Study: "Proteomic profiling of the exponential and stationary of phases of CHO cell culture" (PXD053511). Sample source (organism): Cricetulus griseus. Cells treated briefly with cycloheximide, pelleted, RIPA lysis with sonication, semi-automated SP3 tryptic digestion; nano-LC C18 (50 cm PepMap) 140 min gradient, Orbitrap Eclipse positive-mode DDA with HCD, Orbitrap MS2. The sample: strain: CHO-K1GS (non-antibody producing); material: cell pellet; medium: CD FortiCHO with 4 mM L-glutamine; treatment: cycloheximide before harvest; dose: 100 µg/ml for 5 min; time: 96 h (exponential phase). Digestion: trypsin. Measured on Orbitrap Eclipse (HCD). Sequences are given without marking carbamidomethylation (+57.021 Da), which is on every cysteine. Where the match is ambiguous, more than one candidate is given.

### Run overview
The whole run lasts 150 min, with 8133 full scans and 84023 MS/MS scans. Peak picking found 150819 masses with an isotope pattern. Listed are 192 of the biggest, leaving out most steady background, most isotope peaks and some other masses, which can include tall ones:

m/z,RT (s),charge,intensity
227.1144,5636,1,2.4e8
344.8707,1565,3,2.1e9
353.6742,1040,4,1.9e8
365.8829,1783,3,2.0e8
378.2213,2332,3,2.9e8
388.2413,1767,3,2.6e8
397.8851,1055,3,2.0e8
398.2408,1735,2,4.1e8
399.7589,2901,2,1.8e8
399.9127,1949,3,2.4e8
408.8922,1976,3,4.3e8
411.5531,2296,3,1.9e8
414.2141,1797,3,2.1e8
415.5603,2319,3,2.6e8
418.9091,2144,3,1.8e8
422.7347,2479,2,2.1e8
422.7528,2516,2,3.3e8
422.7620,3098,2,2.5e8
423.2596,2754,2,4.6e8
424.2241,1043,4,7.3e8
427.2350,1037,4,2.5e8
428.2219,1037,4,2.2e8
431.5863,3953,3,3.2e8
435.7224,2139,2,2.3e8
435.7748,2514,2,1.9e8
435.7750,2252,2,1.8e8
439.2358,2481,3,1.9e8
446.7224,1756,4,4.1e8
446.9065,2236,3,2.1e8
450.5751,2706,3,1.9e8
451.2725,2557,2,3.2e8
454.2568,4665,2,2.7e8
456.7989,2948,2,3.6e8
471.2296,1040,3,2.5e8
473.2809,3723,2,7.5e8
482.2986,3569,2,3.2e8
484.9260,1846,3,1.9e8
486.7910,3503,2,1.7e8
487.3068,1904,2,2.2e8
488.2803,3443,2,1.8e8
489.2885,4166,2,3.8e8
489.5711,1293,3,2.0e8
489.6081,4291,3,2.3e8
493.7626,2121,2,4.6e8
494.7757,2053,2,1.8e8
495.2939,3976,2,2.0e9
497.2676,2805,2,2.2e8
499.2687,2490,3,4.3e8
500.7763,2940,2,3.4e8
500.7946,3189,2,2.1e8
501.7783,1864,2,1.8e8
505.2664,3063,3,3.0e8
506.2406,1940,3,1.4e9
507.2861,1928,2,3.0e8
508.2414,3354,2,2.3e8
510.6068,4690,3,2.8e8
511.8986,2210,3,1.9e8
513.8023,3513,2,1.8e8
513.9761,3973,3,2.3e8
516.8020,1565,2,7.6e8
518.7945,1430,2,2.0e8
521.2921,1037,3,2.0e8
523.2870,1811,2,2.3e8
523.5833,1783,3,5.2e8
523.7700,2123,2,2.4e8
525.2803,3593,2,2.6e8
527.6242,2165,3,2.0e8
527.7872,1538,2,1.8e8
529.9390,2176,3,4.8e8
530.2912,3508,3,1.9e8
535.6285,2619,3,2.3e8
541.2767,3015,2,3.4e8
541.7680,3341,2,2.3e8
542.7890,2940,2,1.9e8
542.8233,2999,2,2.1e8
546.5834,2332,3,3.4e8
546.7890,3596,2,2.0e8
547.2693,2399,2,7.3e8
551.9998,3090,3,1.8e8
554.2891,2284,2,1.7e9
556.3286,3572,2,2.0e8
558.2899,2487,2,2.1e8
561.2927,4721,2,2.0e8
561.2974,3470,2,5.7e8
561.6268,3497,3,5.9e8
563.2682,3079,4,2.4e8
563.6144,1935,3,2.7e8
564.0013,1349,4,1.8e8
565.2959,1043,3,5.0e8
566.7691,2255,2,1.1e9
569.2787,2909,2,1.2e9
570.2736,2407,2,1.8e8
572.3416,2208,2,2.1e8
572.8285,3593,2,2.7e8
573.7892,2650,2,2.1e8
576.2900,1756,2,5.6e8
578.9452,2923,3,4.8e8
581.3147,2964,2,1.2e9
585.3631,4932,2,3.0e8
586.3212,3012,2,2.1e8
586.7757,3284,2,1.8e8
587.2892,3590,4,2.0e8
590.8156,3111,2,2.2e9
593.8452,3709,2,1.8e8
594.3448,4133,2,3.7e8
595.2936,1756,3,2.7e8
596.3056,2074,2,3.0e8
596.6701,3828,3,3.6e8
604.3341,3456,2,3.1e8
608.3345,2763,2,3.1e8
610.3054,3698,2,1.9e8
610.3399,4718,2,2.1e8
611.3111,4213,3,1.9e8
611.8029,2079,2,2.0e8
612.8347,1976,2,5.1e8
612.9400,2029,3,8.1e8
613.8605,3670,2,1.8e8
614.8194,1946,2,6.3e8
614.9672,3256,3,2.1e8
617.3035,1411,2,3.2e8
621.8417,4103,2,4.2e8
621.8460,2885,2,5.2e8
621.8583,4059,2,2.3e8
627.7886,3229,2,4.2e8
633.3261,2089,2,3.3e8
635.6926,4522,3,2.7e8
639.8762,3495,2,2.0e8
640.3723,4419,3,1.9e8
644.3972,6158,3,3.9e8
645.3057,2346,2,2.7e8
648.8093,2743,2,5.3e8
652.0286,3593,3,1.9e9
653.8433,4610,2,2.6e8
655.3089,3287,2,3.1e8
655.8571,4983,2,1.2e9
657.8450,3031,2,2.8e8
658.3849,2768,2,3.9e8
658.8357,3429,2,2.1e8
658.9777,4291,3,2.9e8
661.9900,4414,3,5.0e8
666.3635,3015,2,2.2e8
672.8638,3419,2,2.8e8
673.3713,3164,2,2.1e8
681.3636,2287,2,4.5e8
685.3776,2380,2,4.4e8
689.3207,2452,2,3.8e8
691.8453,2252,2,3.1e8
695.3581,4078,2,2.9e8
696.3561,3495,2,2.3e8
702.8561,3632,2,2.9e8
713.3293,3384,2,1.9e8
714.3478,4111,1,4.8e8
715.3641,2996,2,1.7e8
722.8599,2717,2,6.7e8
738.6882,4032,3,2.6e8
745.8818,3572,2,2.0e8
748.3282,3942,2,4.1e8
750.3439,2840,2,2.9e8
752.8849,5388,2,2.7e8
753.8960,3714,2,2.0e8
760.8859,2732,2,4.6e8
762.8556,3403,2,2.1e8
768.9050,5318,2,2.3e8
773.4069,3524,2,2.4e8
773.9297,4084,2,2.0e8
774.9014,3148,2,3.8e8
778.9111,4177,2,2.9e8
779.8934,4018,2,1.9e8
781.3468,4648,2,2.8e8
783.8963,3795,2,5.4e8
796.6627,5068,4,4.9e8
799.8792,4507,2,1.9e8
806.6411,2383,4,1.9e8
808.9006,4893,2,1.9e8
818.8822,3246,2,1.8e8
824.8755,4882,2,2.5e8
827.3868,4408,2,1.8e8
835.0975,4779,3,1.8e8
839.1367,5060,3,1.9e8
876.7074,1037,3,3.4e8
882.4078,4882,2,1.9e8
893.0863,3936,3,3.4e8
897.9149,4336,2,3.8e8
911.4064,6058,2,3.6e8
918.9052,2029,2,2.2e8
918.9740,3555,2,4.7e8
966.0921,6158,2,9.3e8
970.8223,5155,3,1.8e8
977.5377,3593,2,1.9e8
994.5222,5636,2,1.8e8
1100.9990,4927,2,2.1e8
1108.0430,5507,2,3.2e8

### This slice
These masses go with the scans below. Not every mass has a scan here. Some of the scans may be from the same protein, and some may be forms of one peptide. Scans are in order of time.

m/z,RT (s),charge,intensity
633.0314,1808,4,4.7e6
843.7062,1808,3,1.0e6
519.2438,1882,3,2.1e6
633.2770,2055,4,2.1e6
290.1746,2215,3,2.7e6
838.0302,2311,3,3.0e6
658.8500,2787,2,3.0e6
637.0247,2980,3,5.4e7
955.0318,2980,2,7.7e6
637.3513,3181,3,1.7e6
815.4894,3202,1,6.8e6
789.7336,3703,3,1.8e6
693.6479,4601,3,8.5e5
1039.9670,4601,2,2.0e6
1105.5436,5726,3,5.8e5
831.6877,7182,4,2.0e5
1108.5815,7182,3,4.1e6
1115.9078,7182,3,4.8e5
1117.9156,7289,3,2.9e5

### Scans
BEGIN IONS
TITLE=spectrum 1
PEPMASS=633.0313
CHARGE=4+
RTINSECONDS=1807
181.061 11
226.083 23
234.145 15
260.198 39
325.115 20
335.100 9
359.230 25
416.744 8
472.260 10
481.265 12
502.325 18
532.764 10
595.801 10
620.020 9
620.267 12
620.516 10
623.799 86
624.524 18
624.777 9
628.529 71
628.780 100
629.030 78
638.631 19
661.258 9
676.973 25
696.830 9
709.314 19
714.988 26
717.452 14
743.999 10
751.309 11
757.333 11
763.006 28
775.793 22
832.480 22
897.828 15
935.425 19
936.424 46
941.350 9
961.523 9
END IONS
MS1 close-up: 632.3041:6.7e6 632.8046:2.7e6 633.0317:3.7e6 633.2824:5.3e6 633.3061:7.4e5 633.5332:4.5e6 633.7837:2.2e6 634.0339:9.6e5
Fragment ions: {"260.20": "y2 +LK", "502.33": "y4 +IE", "717.45": "y6 +SK", "359.23": "y6^2+", "832.48": "y7 +D", "416.74": "y7^2+", "961.52": "y8 +E", "481.27": "y8^2+", "595.80": "y10^2+ +ND", "696.83": "y12^2+ +SD", "638.63": "y16^3+", "676.97": "y17^3+ +D", "714.99": "y18^3+ +N", "744.00": "y19^3+ +S", "763.01": "y20^3+ +G", "472.26": "y8-H2O^2+", "226.08": "b2-NH3", "661.26": "b12-H2O^2+", "775.79": "b14-H2O^2+", "897.83": "b16-H2O^2+", "941.35": "b17-H2O^2+", "628.53": "prec-H2O^4+", "628.78": "prec-NH3^4+", "629.03": "prec-NH3^4+ iso1"}
Interpretation: QNGSNDSDRYSDNDEDSKIELK, 99%
Source protein: a variant or close relative of Lamina-associated polypeptide 2, isoforms beta/delta/epsilon/gamma (H671_1g3499, A0A061ILB0)

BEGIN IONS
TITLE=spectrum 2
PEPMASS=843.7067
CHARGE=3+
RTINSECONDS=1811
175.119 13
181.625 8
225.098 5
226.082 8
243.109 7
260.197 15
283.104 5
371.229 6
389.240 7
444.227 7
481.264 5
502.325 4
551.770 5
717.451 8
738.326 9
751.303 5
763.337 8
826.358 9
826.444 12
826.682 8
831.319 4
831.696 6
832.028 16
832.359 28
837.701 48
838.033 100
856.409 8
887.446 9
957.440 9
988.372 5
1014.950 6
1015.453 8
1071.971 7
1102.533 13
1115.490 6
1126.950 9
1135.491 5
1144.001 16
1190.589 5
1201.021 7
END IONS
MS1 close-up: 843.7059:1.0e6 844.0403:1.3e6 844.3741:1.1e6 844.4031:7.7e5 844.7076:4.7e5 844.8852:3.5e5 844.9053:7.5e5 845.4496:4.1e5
The same neutral mass as scan 1, in a different charge state and at about the same time. Recurring here: that scan's y2, y4, y6 and y8^2+.
Fragment ions: {"260.20": "y2 +LK", "389.24": "y3 +E", "502.33": "y4 +I", "717.45": "y6 +SK", "481.26": "y8^2+ +ED", "1190.59": "y10 +ND", "856.41": "y14^2+", "957.44": "y16^2+ +SD", "1014.95": "y17^2+ +D", "1071.97": "y18^2+ +N", "1115.49": "y19^2+ +S", "1144.00": "y20^2+ +G", "1201.02": "y21^2+ +N", "243.11": "b2 +QN", "371.23": "y3-H2O", "1135.49": "y20-NH3^2+", "225.10": "b2-H2O", "226.08": "b2-NH3", "283.10": "b3-NH3", "1126.95": "b20-NH3^2+", "837.70": "prec-H2O^3+", "838.03": "prec-NH3^3+", "1015.45": "y17^2+ iso1"}
Interpretation: QNGSNDSDRYSDNDEDSKIELK, 99%
Source protein: a variant or close relative of Lamina-associated polypeptide 2, isoforms beta/delta/epsilon/gamma (H671_1g3499, A0A061ILB0)

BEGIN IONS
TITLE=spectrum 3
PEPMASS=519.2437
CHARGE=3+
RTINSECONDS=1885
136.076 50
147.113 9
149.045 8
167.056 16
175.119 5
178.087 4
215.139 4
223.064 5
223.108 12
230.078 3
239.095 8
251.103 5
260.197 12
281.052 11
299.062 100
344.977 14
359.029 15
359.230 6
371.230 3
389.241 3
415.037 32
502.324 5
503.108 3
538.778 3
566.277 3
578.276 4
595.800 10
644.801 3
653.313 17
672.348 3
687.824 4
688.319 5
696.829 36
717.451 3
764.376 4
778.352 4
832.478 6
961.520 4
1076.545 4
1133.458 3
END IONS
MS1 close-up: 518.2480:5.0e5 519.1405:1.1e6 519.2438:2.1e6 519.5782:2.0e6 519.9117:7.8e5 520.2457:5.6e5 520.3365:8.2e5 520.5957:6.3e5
Relative to scan 1, the neutral mass is about 973.39 Da lighter. Shared peaks include scan 1's y2, y4, y6, y6^2+, y7, y8, y10^2+ and y12^2+.
Fragment ions: {"147.11": "y1 +K", "260.20": "y2 +L", "389.24": "y3 +E", "502.32": "y4 +I", "717.45": "y6 +SK", "359.23": "y6^2+", "832.48": "y7 +D", "961.52": "y8 +E", "1076.55": "y9 +D", "538.78": "y9^2+", "595.80": "y10^2+ +N", "653.31": "y11^2+ +D", "696.83": "y12^2+ +S", "251.10": "b2 +YS", "371.23": "y3-H2O", "644.80": "y11-NH3^2+", "687.82": "y12-H2O^2+", "688.32": "y12-NH3^2+", "223.11": "a2", "230.08": "internal DN", "136.08": "imm Y"}
Interpretation: YSDNDEDSKIELK, 99%
Source protein: a variant or close relative of Lamina-associated polypeptide 2, isoforms beta/delta/epsilon/gamma (H671_1g3499, A0A061ILB0)

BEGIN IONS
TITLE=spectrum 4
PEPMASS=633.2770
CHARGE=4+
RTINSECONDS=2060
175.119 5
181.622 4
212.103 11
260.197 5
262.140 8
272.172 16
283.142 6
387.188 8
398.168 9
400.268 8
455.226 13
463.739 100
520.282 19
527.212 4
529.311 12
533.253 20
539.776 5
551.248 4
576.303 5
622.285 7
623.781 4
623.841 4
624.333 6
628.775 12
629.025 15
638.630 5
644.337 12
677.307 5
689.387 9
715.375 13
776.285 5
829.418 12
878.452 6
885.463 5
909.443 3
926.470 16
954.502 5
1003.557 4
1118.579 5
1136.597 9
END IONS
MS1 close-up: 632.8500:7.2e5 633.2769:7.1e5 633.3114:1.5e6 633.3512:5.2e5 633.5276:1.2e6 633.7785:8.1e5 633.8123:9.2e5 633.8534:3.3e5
Fragment ions: {"260.20": "y2 +LK", "638.63": "y16^3+", "776.29": "b14-H2O^2+", "628.78": "prec-H2O^4+", "629.03": "prec-NH3^4+"}
Interpretation: QN[Deamidated]GSNDSDRYSDNDEDSKIELK, 35% or QNGSN[Deamidated]DSDRYSDNDEDSKIELK, 5%
Source protein: a variant or close relative of Lamina-associated polypeptide 2, isoforms beta/delta/epsilon/gamma (H671_1g3499, A0A061ILB0), if the peptide is right

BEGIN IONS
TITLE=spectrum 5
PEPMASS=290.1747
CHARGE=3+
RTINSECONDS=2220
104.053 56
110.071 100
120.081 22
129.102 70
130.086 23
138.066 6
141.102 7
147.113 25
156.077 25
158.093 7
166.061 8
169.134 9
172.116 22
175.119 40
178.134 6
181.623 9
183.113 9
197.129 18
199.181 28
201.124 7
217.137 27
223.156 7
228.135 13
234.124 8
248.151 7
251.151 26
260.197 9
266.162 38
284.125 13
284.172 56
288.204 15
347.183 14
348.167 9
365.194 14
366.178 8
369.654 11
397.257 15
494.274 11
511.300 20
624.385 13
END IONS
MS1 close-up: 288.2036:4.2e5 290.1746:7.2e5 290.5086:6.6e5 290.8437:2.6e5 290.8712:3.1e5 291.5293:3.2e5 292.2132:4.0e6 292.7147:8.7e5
Fragment ions: {"147.11": "y1 +K", "284.17": "y2 +H", "397.26": "y3 +L", "511.30": "y4 +N", "624.39": "y5 +L", "129.10": "y1-H2O", "130.09": "y1-NH3", "266.16": "y2-H2O", "494.27": "y4-NH3", "217.14": "a2", "223.16": "internal LH-CO", "228.14": "internal LN", "251.15": "internal LH", "365.19": "internal NLH", "104.05": "imm M", "110.07": "imm H"}
Interpretation: MLLNLHK, 99%
Source protein: 26S proteasome non-ATPase regulatory subunit 14 (Psmd14, G3I179)

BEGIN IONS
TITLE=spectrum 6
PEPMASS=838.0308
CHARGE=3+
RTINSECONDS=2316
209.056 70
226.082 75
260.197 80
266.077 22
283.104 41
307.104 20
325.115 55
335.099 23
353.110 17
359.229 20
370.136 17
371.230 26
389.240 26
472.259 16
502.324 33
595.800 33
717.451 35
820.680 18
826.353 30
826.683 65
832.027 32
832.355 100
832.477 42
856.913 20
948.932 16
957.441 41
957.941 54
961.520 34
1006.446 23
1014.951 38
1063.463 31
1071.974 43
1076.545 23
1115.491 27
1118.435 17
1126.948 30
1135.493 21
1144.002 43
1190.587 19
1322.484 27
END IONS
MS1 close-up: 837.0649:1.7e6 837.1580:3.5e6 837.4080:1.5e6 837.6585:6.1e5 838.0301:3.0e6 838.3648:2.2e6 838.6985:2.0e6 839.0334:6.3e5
Against scan 1, this peptide measures about 17.03 Da lighter. Shared peaks include scan 1's y2, y4, y6, y6^2+, y7, y8 and y10^2+.
Fragment ions: {"260.20": "y2 +LK", "389.24": "y3 +E", "502.32": "y4 +I", "717.45": "y6 +SK", "359.23": "y6^2+", "832.48": "y7 +D", "961.52": "y8 +E", "1076.55": "y9 +D", "1190.59": "y10 +N", "595.80": "y10^2+", "957.44": "y16^2+", "1014.95": "y17^2+ +D", "1071.97": "y18^2+ +N", "1115.49": "y19^2+ +S", "1144.00": "y20^2+ +G", "226.08": "b2 +[Gln->pyro-Glu]-QN", "283.10": "b3 +G", "370.14": "b4 +S", "1322.48": "b12", "1126.95": "b20^2+", "371.23": "y3-H2O", "472.26": "y8-H2O^2+", "948.93": "y16-NH3^2+", "1006.45": "y17-NH3^2+", "1063.46": "y18-NH3^2+", "1135.49": "y20-NH3^2+", "209.06": "b2-NH3", "266.08": "b3-NH3", "353.11": "b4-NH3", "1118.44": "b20-NH3^2+", "832.03": "prec-H2O^3+", "832.36": "prec-NH3^3+", "957.94": "y16^2+ iso1"}
Interpretation: [Gln->pyro-Glu]-QNGSNDSDRYSDNDEDSKIELK, 99%
Source protein: a variant or close relative of Lamina-associated polypeptide 2, isoforms beta/delta/epsilon/gamma (H671_1g3499, A0A061ILB0)

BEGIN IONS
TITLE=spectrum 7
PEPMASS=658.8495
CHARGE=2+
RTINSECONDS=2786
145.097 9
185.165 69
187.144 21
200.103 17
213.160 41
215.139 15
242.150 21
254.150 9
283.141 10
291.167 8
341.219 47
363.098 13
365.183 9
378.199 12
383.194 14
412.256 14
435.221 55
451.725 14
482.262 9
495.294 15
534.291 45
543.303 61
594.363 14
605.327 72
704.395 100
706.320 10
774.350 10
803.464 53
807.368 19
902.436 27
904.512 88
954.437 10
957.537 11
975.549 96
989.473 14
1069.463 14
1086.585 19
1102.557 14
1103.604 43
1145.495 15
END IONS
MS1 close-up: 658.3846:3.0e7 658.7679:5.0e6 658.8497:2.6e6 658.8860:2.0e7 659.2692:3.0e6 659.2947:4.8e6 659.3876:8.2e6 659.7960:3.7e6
Fragment ions: {"902.44": "y9", "451.73": "y9^2+", "989.47": "y10 +S", "1102.56": "y11 +L", "215.14": "b2 +TI", "187.14": "a2"}
Interpretation: TILSPSGSCGPIK, 90%
Source protein: General transcription factor II-I (Gtf2i, A0A9J7JN83)
Looks chimeric with: VLQATVVAVGSGSK [z=2] - b2 213.16, y3 291.17, b3 341.22, y4 378.20, b4 412.26, y5 435.22, y6 534.29, y7 605.33, y8 704.40, y9 803.46, y10 904.51, y11 975.55, y12 1103.60

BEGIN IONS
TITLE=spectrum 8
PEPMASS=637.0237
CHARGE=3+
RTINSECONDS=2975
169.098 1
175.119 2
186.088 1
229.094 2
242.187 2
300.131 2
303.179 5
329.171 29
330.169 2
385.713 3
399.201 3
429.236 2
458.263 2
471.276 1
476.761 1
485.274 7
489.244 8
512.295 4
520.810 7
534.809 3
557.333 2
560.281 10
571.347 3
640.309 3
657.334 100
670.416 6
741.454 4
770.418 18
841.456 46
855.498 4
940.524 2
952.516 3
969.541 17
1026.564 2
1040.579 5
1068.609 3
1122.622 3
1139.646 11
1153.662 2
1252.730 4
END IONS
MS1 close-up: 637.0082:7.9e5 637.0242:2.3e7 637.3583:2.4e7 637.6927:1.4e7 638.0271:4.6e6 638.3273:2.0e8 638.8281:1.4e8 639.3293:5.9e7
Fragment ions: {"175.12": "y1 +R", "303.18": "y2 +Q", "489.24": "y4 +GE", "560.28": "y5 +A", "657.33": "y6 +P", "329.17": "y6^2+", "770.42": "y7 +L", "385.71": "y7^2+", "841.46": "y8 +A", "940.52": "y9 +V", "242.19": "b2 +LK", "458.26": "b4 +SE", "571.35": "b5 +L", "670.42": "b6 +V", "741.45": "b7 +A", "855.50": "b8 +N", "969.54": "b9 +N", "485.27": "b9^2+", "1068.61": "b10 +V", "534.81": "b10^2+", "1139.65": "b11 +A", "1252.73": "b12 +L", "640.31": "y6-NH3", "952.52": "b9-NH3", "476.76": "b9-NH3^2+", "1122.62": "b11-NH3", "169.10": "internal PA", "186.09": "internal AN", "229.09": "internal NN", "300.13": "internal ANN", "330.17": "internal SEL", "399.20": "internal VANN", "429.24": "internal SELV"}
Interpretation: LKSELVANNVALPAGEQR, 99%
Source protein: Lamina-associated polypeptide 2, isoforms beta/delta/epsilon/gamma (H671_1g3499, A0A061ILB0)

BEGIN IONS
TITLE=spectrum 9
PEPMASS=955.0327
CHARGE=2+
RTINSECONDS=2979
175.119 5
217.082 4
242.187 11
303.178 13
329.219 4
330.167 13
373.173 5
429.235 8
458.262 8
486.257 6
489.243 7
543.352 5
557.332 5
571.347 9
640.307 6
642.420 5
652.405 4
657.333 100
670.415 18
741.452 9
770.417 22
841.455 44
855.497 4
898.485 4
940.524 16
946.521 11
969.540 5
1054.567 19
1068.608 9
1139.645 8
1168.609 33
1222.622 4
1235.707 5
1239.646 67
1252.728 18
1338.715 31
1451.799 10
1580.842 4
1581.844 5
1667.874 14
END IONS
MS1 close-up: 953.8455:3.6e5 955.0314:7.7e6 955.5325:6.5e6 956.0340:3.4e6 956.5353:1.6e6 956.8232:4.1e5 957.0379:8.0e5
The same neutral mass as scan 8, at another charge and at about the same time. The peaks in common include scan 8's b12, y1, y2, y4, y6, y7, y8 and y9.
Fragment ions: {"175.12": "y1 +R", "303.18": "y2 +Q", "489.24": "y4 +GE", "657.33": "y6 +PA", "770.42": "y7 +L", "841.46": "y8 +A", "940.52": "y9 +V", "1054.57": "y10 +N", "1168.61": "y11 +N", "1239.65": "y12 +A", "1338.72": "y13 +V", "1451.80": "y14 +L", "1580.84": "y15 +E", "1667.87": "y16 +S", "898.49": "y17^2+ +K", "242.19": "b2 +LK", "329.22": "b3 +S", "458.26": "b4 +E", "571.35": "b5 +L", "670.42": "b6 +V", "741.45": "b7 +A", "855.50": "b8 +N", "969.54": "b9 +N", "1068.61": "b10 +V", "1139.65": "b11 +A", "1252.73": "b12 +L", "640.31": "y6-NH3", "1222.62": "y12-NH3", "652.41": "b6-H2O", "1235.71": "b12-NH3", "543.35": "a5", "642.42": "a6", "946.52": "prec-NH3^2+", "217.08": "internal SE", "330.17": "internal SEL", "429.24": "internal SELV", "1581.84": "y15 iso1"}
Interpretation: LKSELVANNVALPAGEQR, 99%
Source protein: Lamina-associated polypeptide 2, isoforms beta/delta/epsilon/gamma (H671_1g3499, A0A061ILB0)

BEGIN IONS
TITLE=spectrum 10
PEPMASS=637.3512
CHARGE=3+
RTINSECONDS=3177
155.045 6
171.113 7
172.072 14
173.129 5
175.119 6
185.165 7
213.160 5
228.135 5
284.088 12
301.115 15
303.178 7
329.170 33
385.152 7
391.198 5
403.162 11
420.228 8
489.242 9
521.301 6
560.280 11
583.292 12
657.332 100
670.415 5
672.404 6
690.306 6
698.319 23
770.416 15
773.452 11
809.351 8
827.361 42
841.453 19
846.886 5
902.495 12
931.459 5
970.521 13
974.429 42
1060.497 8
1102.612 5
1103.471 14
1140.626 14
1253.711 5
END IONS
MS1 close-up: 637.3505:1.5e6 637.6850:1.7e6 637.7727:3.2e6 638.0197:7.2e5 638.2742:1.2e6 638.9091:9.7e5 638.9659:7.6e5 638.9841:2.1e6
Relative to scan 9, the neutral mass is about 0.98 Da heavier. The peaks in common include that scan's b6, y1, y2, y4, y6, y7 and y8. Shifted by that mass: scan 9's b9 to 970.52, b11 to 1140.63, b12 to 1253.71.
Fragment ions: {"175.12": "y1 +R", "303.18": "y2 +Q", "489.24": "y4 +GE", "560.28": "y5 +A", "657.33": "y6 +P", "329.17": "y6^2+", "770.42": "y7 +L", "841.45": "y8 +A", "670.42": "b6", "970.52": "b9 +ANN[Deamidated]", "1140.63": "b11 +VA", "1253.71": "b12 +L", "171.11": "internal VA", "185.17": "internal LV-CO", "213.16": "internal LV", "301.12": "internal ANN[Deamidated]"}
Interpretation: LKSELVANN[Deamidated]VALPAGEQR, 55% or LKSELVAN[Deamidated]NVALPAGEQR, 40%
The peaks do not settle the modification site.
Source protein: Lamina-associated polypeptide 2, isoforms beta/delta/epsilon/gamma (H671_1g3499, A0A061ILB0)

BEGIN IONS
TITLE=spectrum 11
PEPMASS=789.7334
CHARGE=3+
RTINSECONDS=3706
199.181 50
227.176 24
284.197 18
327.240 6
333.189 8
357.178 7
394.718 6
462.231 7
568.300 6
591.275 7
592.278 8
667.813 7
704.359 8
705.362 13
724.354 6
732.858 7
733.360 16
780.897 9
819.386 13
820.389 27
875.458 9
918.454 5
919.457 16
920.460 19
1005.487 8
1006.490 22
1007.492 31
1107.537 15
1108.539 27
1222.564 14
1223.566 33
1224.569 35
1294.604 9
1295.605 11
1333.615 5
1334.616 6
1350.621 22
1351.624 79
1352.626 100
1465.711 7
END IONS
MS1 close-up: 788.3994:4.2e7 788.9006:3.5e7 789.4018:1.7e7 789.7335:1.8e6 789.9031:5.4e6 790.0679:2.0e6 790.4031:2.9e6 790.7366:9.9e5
Fragment ions: {"394.72": "y7^2+", "875.46": "y8 +S", "724.35": "y20^3+", "568.30": "b5"}
Interpretation: VPEIEVTVEGPNNNSPQTSTVR, 60%
Source protein: General transcription factor II-I (Gtf2i, A0A9J7JN83), if the peptide is right
Looks chimeric with: ILGADTSVDLEETGR [z=2] - b2 227.18, b3 284.20, y3 333.19, y4 462.23, y5 591.28, y6 704.36, y7 819.39, y8 918.45, y9 1005.49

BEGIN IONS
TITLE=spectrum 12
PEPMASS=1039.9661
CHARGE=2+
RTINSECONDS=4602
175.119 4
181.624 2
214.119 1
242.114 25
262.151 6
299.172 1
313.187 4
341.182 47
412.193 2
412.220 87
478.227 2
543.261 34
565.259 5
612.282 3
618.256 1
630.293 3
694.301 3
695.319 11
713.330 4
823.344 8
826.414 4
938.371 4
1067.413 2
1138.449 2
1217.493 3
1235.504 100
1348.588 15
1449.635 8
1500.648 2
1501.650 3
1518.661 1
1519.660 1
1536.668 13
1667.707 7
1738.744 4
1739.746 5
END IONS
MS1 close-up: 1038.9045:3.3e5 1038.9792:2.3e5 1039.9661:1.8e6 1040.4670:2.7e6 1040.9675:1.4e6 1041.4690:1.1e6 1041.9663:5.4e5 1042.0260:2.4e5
Fragment ions: {"175.12": "y1 +R", "262.15": "y2 +S", "478.23": "y4 +SE", "565.26": "y5 +S", "694.30": "y6 +E", "823.34": "y7 +E", "938.37": "y8 +D", "1067.41": "y9 +E", "1138.45": "y10 +A", "1235.50": "y11 +P", "618.26": "y11^2+", "1348.59": "y12 +L", "1449.64": "y13 +T", "1536.67": "y14 +S", "1667.71": "y15 +M", "1738.74": "y16 +A", "242.11": "b2 +[Acetyl]-AQ", "341.18": "b3 +V", "412.22": "b4 +A", "543.26": "b5 +M", "630.29": "b6 +S", "1217.49": "y11-H2O", "1518.66": "y14-H2O", "612.28": "b6-H2O", "713.33": "b7-H2O", "826.41": "b8-H2O", "214.12": "a2", "313.19": "a3", "299.17": "internal QVA", "1519.66": "y14-H2O iso1", "1739.75": "y16 iso1"}
Interpretation: [Acetyl]-AQVAMSTLPAEDEESSESR, 99%
Source protein: General transcription factor II-I (Gtf2i, A0A9J7JN83)

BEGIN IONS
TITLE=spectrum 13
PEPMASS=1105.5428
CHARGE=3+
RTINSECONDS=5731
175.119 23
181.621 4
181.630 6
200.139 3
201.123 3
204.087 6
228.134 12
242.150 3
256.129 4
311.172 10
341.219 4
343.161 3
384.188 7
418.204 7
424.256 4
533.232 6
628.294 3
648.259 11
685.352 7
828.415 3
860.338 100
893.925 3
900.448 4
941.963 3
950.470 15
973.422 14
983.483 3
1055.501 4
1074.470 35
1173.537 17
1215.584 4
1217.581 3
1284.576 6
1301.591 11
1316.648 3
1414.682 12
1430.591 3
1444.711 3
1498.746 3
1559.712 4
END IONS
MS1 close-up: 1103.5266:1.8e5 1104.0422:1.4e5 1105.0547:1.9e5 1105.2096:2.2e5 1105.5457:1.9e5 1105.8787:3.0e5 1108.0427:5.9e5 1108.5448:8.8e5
Fragment ions: {"175.12": "y1 +R", "418.20": "y3 +NE", "533.23": "y4 +D", "648.26": "y5 +D", "860.34": "y7 +PD", "973.42": "y8 +I", "1074.47": "y9 +T", "1173.54": "y10 +V", "1301.59": "y11 +Q", "1414.68": "y12 +I", "228.13": "b2 +IN", "685.35": "b7", "900.45": "b9 +NT", "1559.71": "b16", "1284.58": "y11-NH3", "384.19": "b4-H2O", "983.48": "b10-H2O", "1055.50": "b11-NH3", "200.14": "a2", "201.12": "internal VT", "242.15": "internal IQ", "341.22": "internal LNI", "343.16": "internal DLN"}
Interpretation: INSSPSVNTTASGVEDLNIIQVTIPDDDNER via the M+1 peak, 99%
Source protein: General transcription factor II-I (Gtf2i, A0A9J7JN83)

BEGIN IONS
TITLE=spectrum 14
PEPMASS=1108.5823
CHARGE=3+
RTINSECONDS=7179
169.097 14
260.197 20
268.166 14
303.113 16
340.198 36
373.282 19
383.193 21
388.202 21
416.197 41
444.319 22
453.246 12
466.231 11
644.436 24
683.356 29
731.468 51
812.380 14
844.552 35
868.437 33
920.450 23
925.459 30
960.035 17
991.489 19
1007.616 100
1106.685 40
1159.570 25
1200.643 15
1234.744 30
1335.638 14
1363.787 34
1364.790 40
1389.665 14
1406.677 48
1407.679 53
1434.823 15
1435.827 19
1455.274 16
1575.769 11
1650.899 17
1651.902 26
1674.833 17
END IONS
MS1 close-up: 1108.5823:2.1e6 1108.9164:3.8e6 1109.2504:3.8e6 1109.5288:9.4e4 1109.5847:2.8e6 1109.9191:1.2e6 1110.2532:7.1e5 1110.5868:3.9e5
Fragment ions: {"260.20": "y2 +LK", "373.28": "y3 +L", "444.32": "y4 +A", "644.44": "y6 +SL", "731.47": "y7 +S", "844.55": "y8 +I", "1007.62": "y9 +Y", "1106.69": "y10 +V", "1234.74": "y11 +Q", "1363.79": "y12 +E", "1434.82": "y13 +A", "1650.90": "y15 +DT", "416.20": "b5", "683.36": "b8 +PGL", "868.44": "b10 +GQ", "925.46": "b11 +G", "1335.64": "b15", "1406.68": "b16 +A", "388.20": "a5", "169.10": "internal AP", "268.17": "internal PGL", "303.11": "internal GGGM", "383.19": "internal PAVD", "453.25": "internal PGLGQ", "1364.79": "y12 iso1", "1407.68": "b16 iso1", "1435.83": "y13 iso1", "1651.90": "y15 iso1"}
Interpretation: LGGGMPGLGQGPPTDAPAVDTAEQVYISSLALLK, 99%
Source protein: 26S proteasome non-ATPase regulatory subunit 14 (Psmd14, G3I179)

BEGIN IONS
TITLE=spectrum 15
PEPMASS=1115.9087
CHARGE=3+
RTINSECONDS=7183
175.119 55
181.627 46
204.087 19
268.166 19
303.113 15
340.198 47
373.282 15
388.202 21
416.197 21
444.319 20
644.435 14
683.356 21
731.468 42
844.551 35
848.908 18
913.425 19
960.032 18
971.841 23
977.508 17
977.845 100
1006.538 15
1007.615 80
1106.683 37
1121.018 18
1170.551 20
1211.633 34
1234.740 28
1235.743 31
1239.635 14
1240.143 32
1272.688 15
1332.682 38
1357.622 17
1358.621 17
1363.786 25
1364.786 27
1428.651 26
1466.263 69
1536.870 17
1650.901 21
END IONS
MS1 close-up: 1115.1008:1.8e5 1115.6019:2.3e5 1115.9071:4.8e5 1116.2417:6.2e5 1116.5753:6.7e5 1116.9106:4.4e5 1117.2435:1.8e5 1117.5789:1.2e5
Fragment ions: {"373.28": "y3 +LLK", "444.32": "y4 +A", "644.44": "y6 +SL", "731.47": "y7 +S", "844.55": "y8 +I", "1007.62": "y9 +Y", "1106.68": "y10 +V", "1234.74": "y11 +Q", "1363.79": "y12 +E", "1650.90": "y15 +DTA", "1239.64": "y24^2+", "416.20": "b5", "683.36": "b8 +PGL", "1357.62": "b15", "1428.65": "b16 +A", "388.20": "a5", "268.17": "internal PGL", "303.11": "internal GGGM", "1235.74": "y11 iso1", "1240.14": "y24^2+ iso1", "1358.62": "b15 iso1", "1364.79": "y12 iso1"}
Interpretation: LGGGMPGLGQGPPTDAPAVDTAEQVYISSLALLK + a sodium ion in place of a proton (+21.982 Da) (site open), 40%
Source protein: 26S proteasome non-ATPase regulatory subunit 14 (Psmd14, G3I179), if the peptide is right

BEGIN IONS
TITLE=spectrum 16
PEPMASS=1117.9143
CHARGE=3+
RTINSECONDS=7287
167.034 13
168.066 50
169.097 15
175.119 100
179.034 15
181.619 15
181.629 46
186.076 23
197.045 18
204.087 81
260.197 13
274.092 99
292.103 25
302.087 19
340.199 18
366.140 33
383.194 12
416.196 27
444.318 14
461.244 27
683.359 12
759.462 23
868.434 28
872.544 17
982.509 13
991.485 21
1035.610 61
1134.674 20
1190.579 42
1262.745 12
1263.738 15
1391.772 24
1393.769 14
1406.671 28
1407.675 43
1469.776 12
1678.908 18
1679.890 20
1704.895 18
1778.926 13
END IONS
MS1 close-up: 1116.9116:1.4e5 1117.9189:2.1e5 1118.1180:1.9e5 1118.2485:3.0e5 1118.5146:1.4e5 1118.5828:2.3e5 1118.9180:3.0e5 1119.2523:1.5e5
Fragment ions: {"260.20": "y2 +LK", "444.32": "y4 +AL", "759.46": "y7 +S[Formyl]SL", "872.54": "y8 +I", "1035.61": "y9 +Y", "1134.67": "y10 +V", "1262.75": "y11 +Q", "1391.77": "y12 +E", "416.20": "b5", "683.36": "b8 +PGL", "868.43": "b10 +GQ", "1406.67": "b16", "383.19": "internal PAVD", "1263.74": "y11 iso1", "1407.68": "b16 iso1"}
Interpretation: LGGGMPGLGQGPPTDAPAVDTAEQVYIS[Formyl]SLALLK, 20% or LGGGMPGLGQGPPTDAPAVDTAEQVYISS[Formyl]LALLK, 20%
The peaks do not settle the modification site.
Source protein: 26S proteasome non-ATPase regulatory subunit 14 (Psmd14, G3I179), if the peptide is right

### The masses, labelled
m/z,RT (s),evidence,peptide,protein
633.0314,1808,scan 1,QNGSNDSDRYSDNDEDSKIELK,"a variant or close relative of Lamina-associated polypeptide 2, isoforms beta/delta/epsilon/gamma (A0A061ILB0)"
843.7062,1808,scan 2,QNGSNDSDRYSDNDEDSKIELK,"a variant or close relative of Lamina-associated polypeptide 2, isoforms beta/delta/epsilon/gamma (A0A061ILB0)"
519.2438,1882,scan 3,YSDNDEDSKIELK,"a variant or close relative of Lamina-associated polypeptide 2, isoforms beta/delta/epsilon/gamma (A0A061ILB0)"
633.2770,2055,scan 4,QN[Deamidated]GSNDSDRYSDNDEDSKIELK (only a guess),"a variant or close relative of Lamina-associated polypeptide 2, isoforms beta/delta/epsilon/gamma (A0A061ILB0), if the peptide is right"
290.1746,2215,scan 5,MLLNLHK,Psmd14
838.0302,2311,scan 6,[Gln->pyro-Glu]-QNGSNDSDRYSDNDEDSKIELK,"a variant or close relative of Lamina-associated polypeptide 2, isoforms beta/delta/epsilon/gamma (A0A061ILB0)"
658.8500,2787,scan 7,TILSPSGSCGPIK,Gtf2i
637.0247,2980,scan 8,LKSELVANNVALPAGEQR,"Lamina-associated polypeptide 2, isoforms beta/delta/epsilon/gamma (A0A061ILB0)"
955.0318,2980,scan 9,LKSELVANNVALPAGEQR,"Lamina-associated polypeptide 2, isoforms beta/delta/epsilon/gamma (A0A061ILB0)"
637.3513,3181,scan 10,LKSELVANN[Deamidated]VALPAGEQR (site uncertain),"Lamina-associated polypeptide 2, isoforms beta/delta/epsilon/gamma (A0A061ILB0)"
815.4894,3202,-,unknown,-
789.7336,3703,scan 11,VPEIEVTVEGPNNNSPQTSTVR (uncertain),"Gtf2i, if the peptide is right"
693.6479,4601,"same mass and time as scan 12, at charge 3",[Acetyl]-AQVAMSTLPAEDEESSESR,Gtf2i
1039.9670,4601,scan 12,[Acetyl]-AQVAMSTLPAEDEESSESR,Gtf2i
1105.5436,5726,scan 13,INSSPSVNTTASGVEDLNIIQVTIPDDDNER via the M+1 peak,Gtf2i
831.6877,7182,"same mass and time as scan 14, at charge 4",LGGGMPGLGQGPPTDAPAVDTAEQVYISSLALLK,Psmd14
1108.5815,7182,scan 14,LGGGMPGLGQGPPTDAPAVDTAEQVYISSLALLK,Psmd14
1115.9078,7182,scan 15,"LGGGMPGLGQGPPTDAPAVDTAEQVYISSLALLK plus a sodium ion in place of a proton (+21.982 Da), site not determined (only a guess)","Psmd14, if the peptide is right"
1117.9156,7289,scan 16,LGGGMPGLGQGPPTDAPAVDTAEQVYIS[Formyl]SLALLK (only a guess),"Psmd14, if the peptide is right"

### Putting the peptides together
- Scans 1, 2, 3, 6, 8, 9 and 10: 3 peptides of Lamina-associated polypeptide 2, isoforms beta/delta/epsilon/gamma (H671_1g3499, A0A061ILB0) or of its close relatives. Scan 4 may belong here too.
- Scans 5 and 14: 2 peptides of 26S proteasome non-ATPase regulatory subunit 14 (Psmd14, G3I179). These scans cover residues 7-40 and 216-222 of its 310 residues. Scans 15 and 16 may belong here too.
- Scans 7, 12 and 13: 3 peptides of General transcription factor II-I (Gtf2i, A0A9J7JN83). These scans cover residues 2-20, 207-219 and 829-859 of its 999 residues. Scan 11 may belong here too.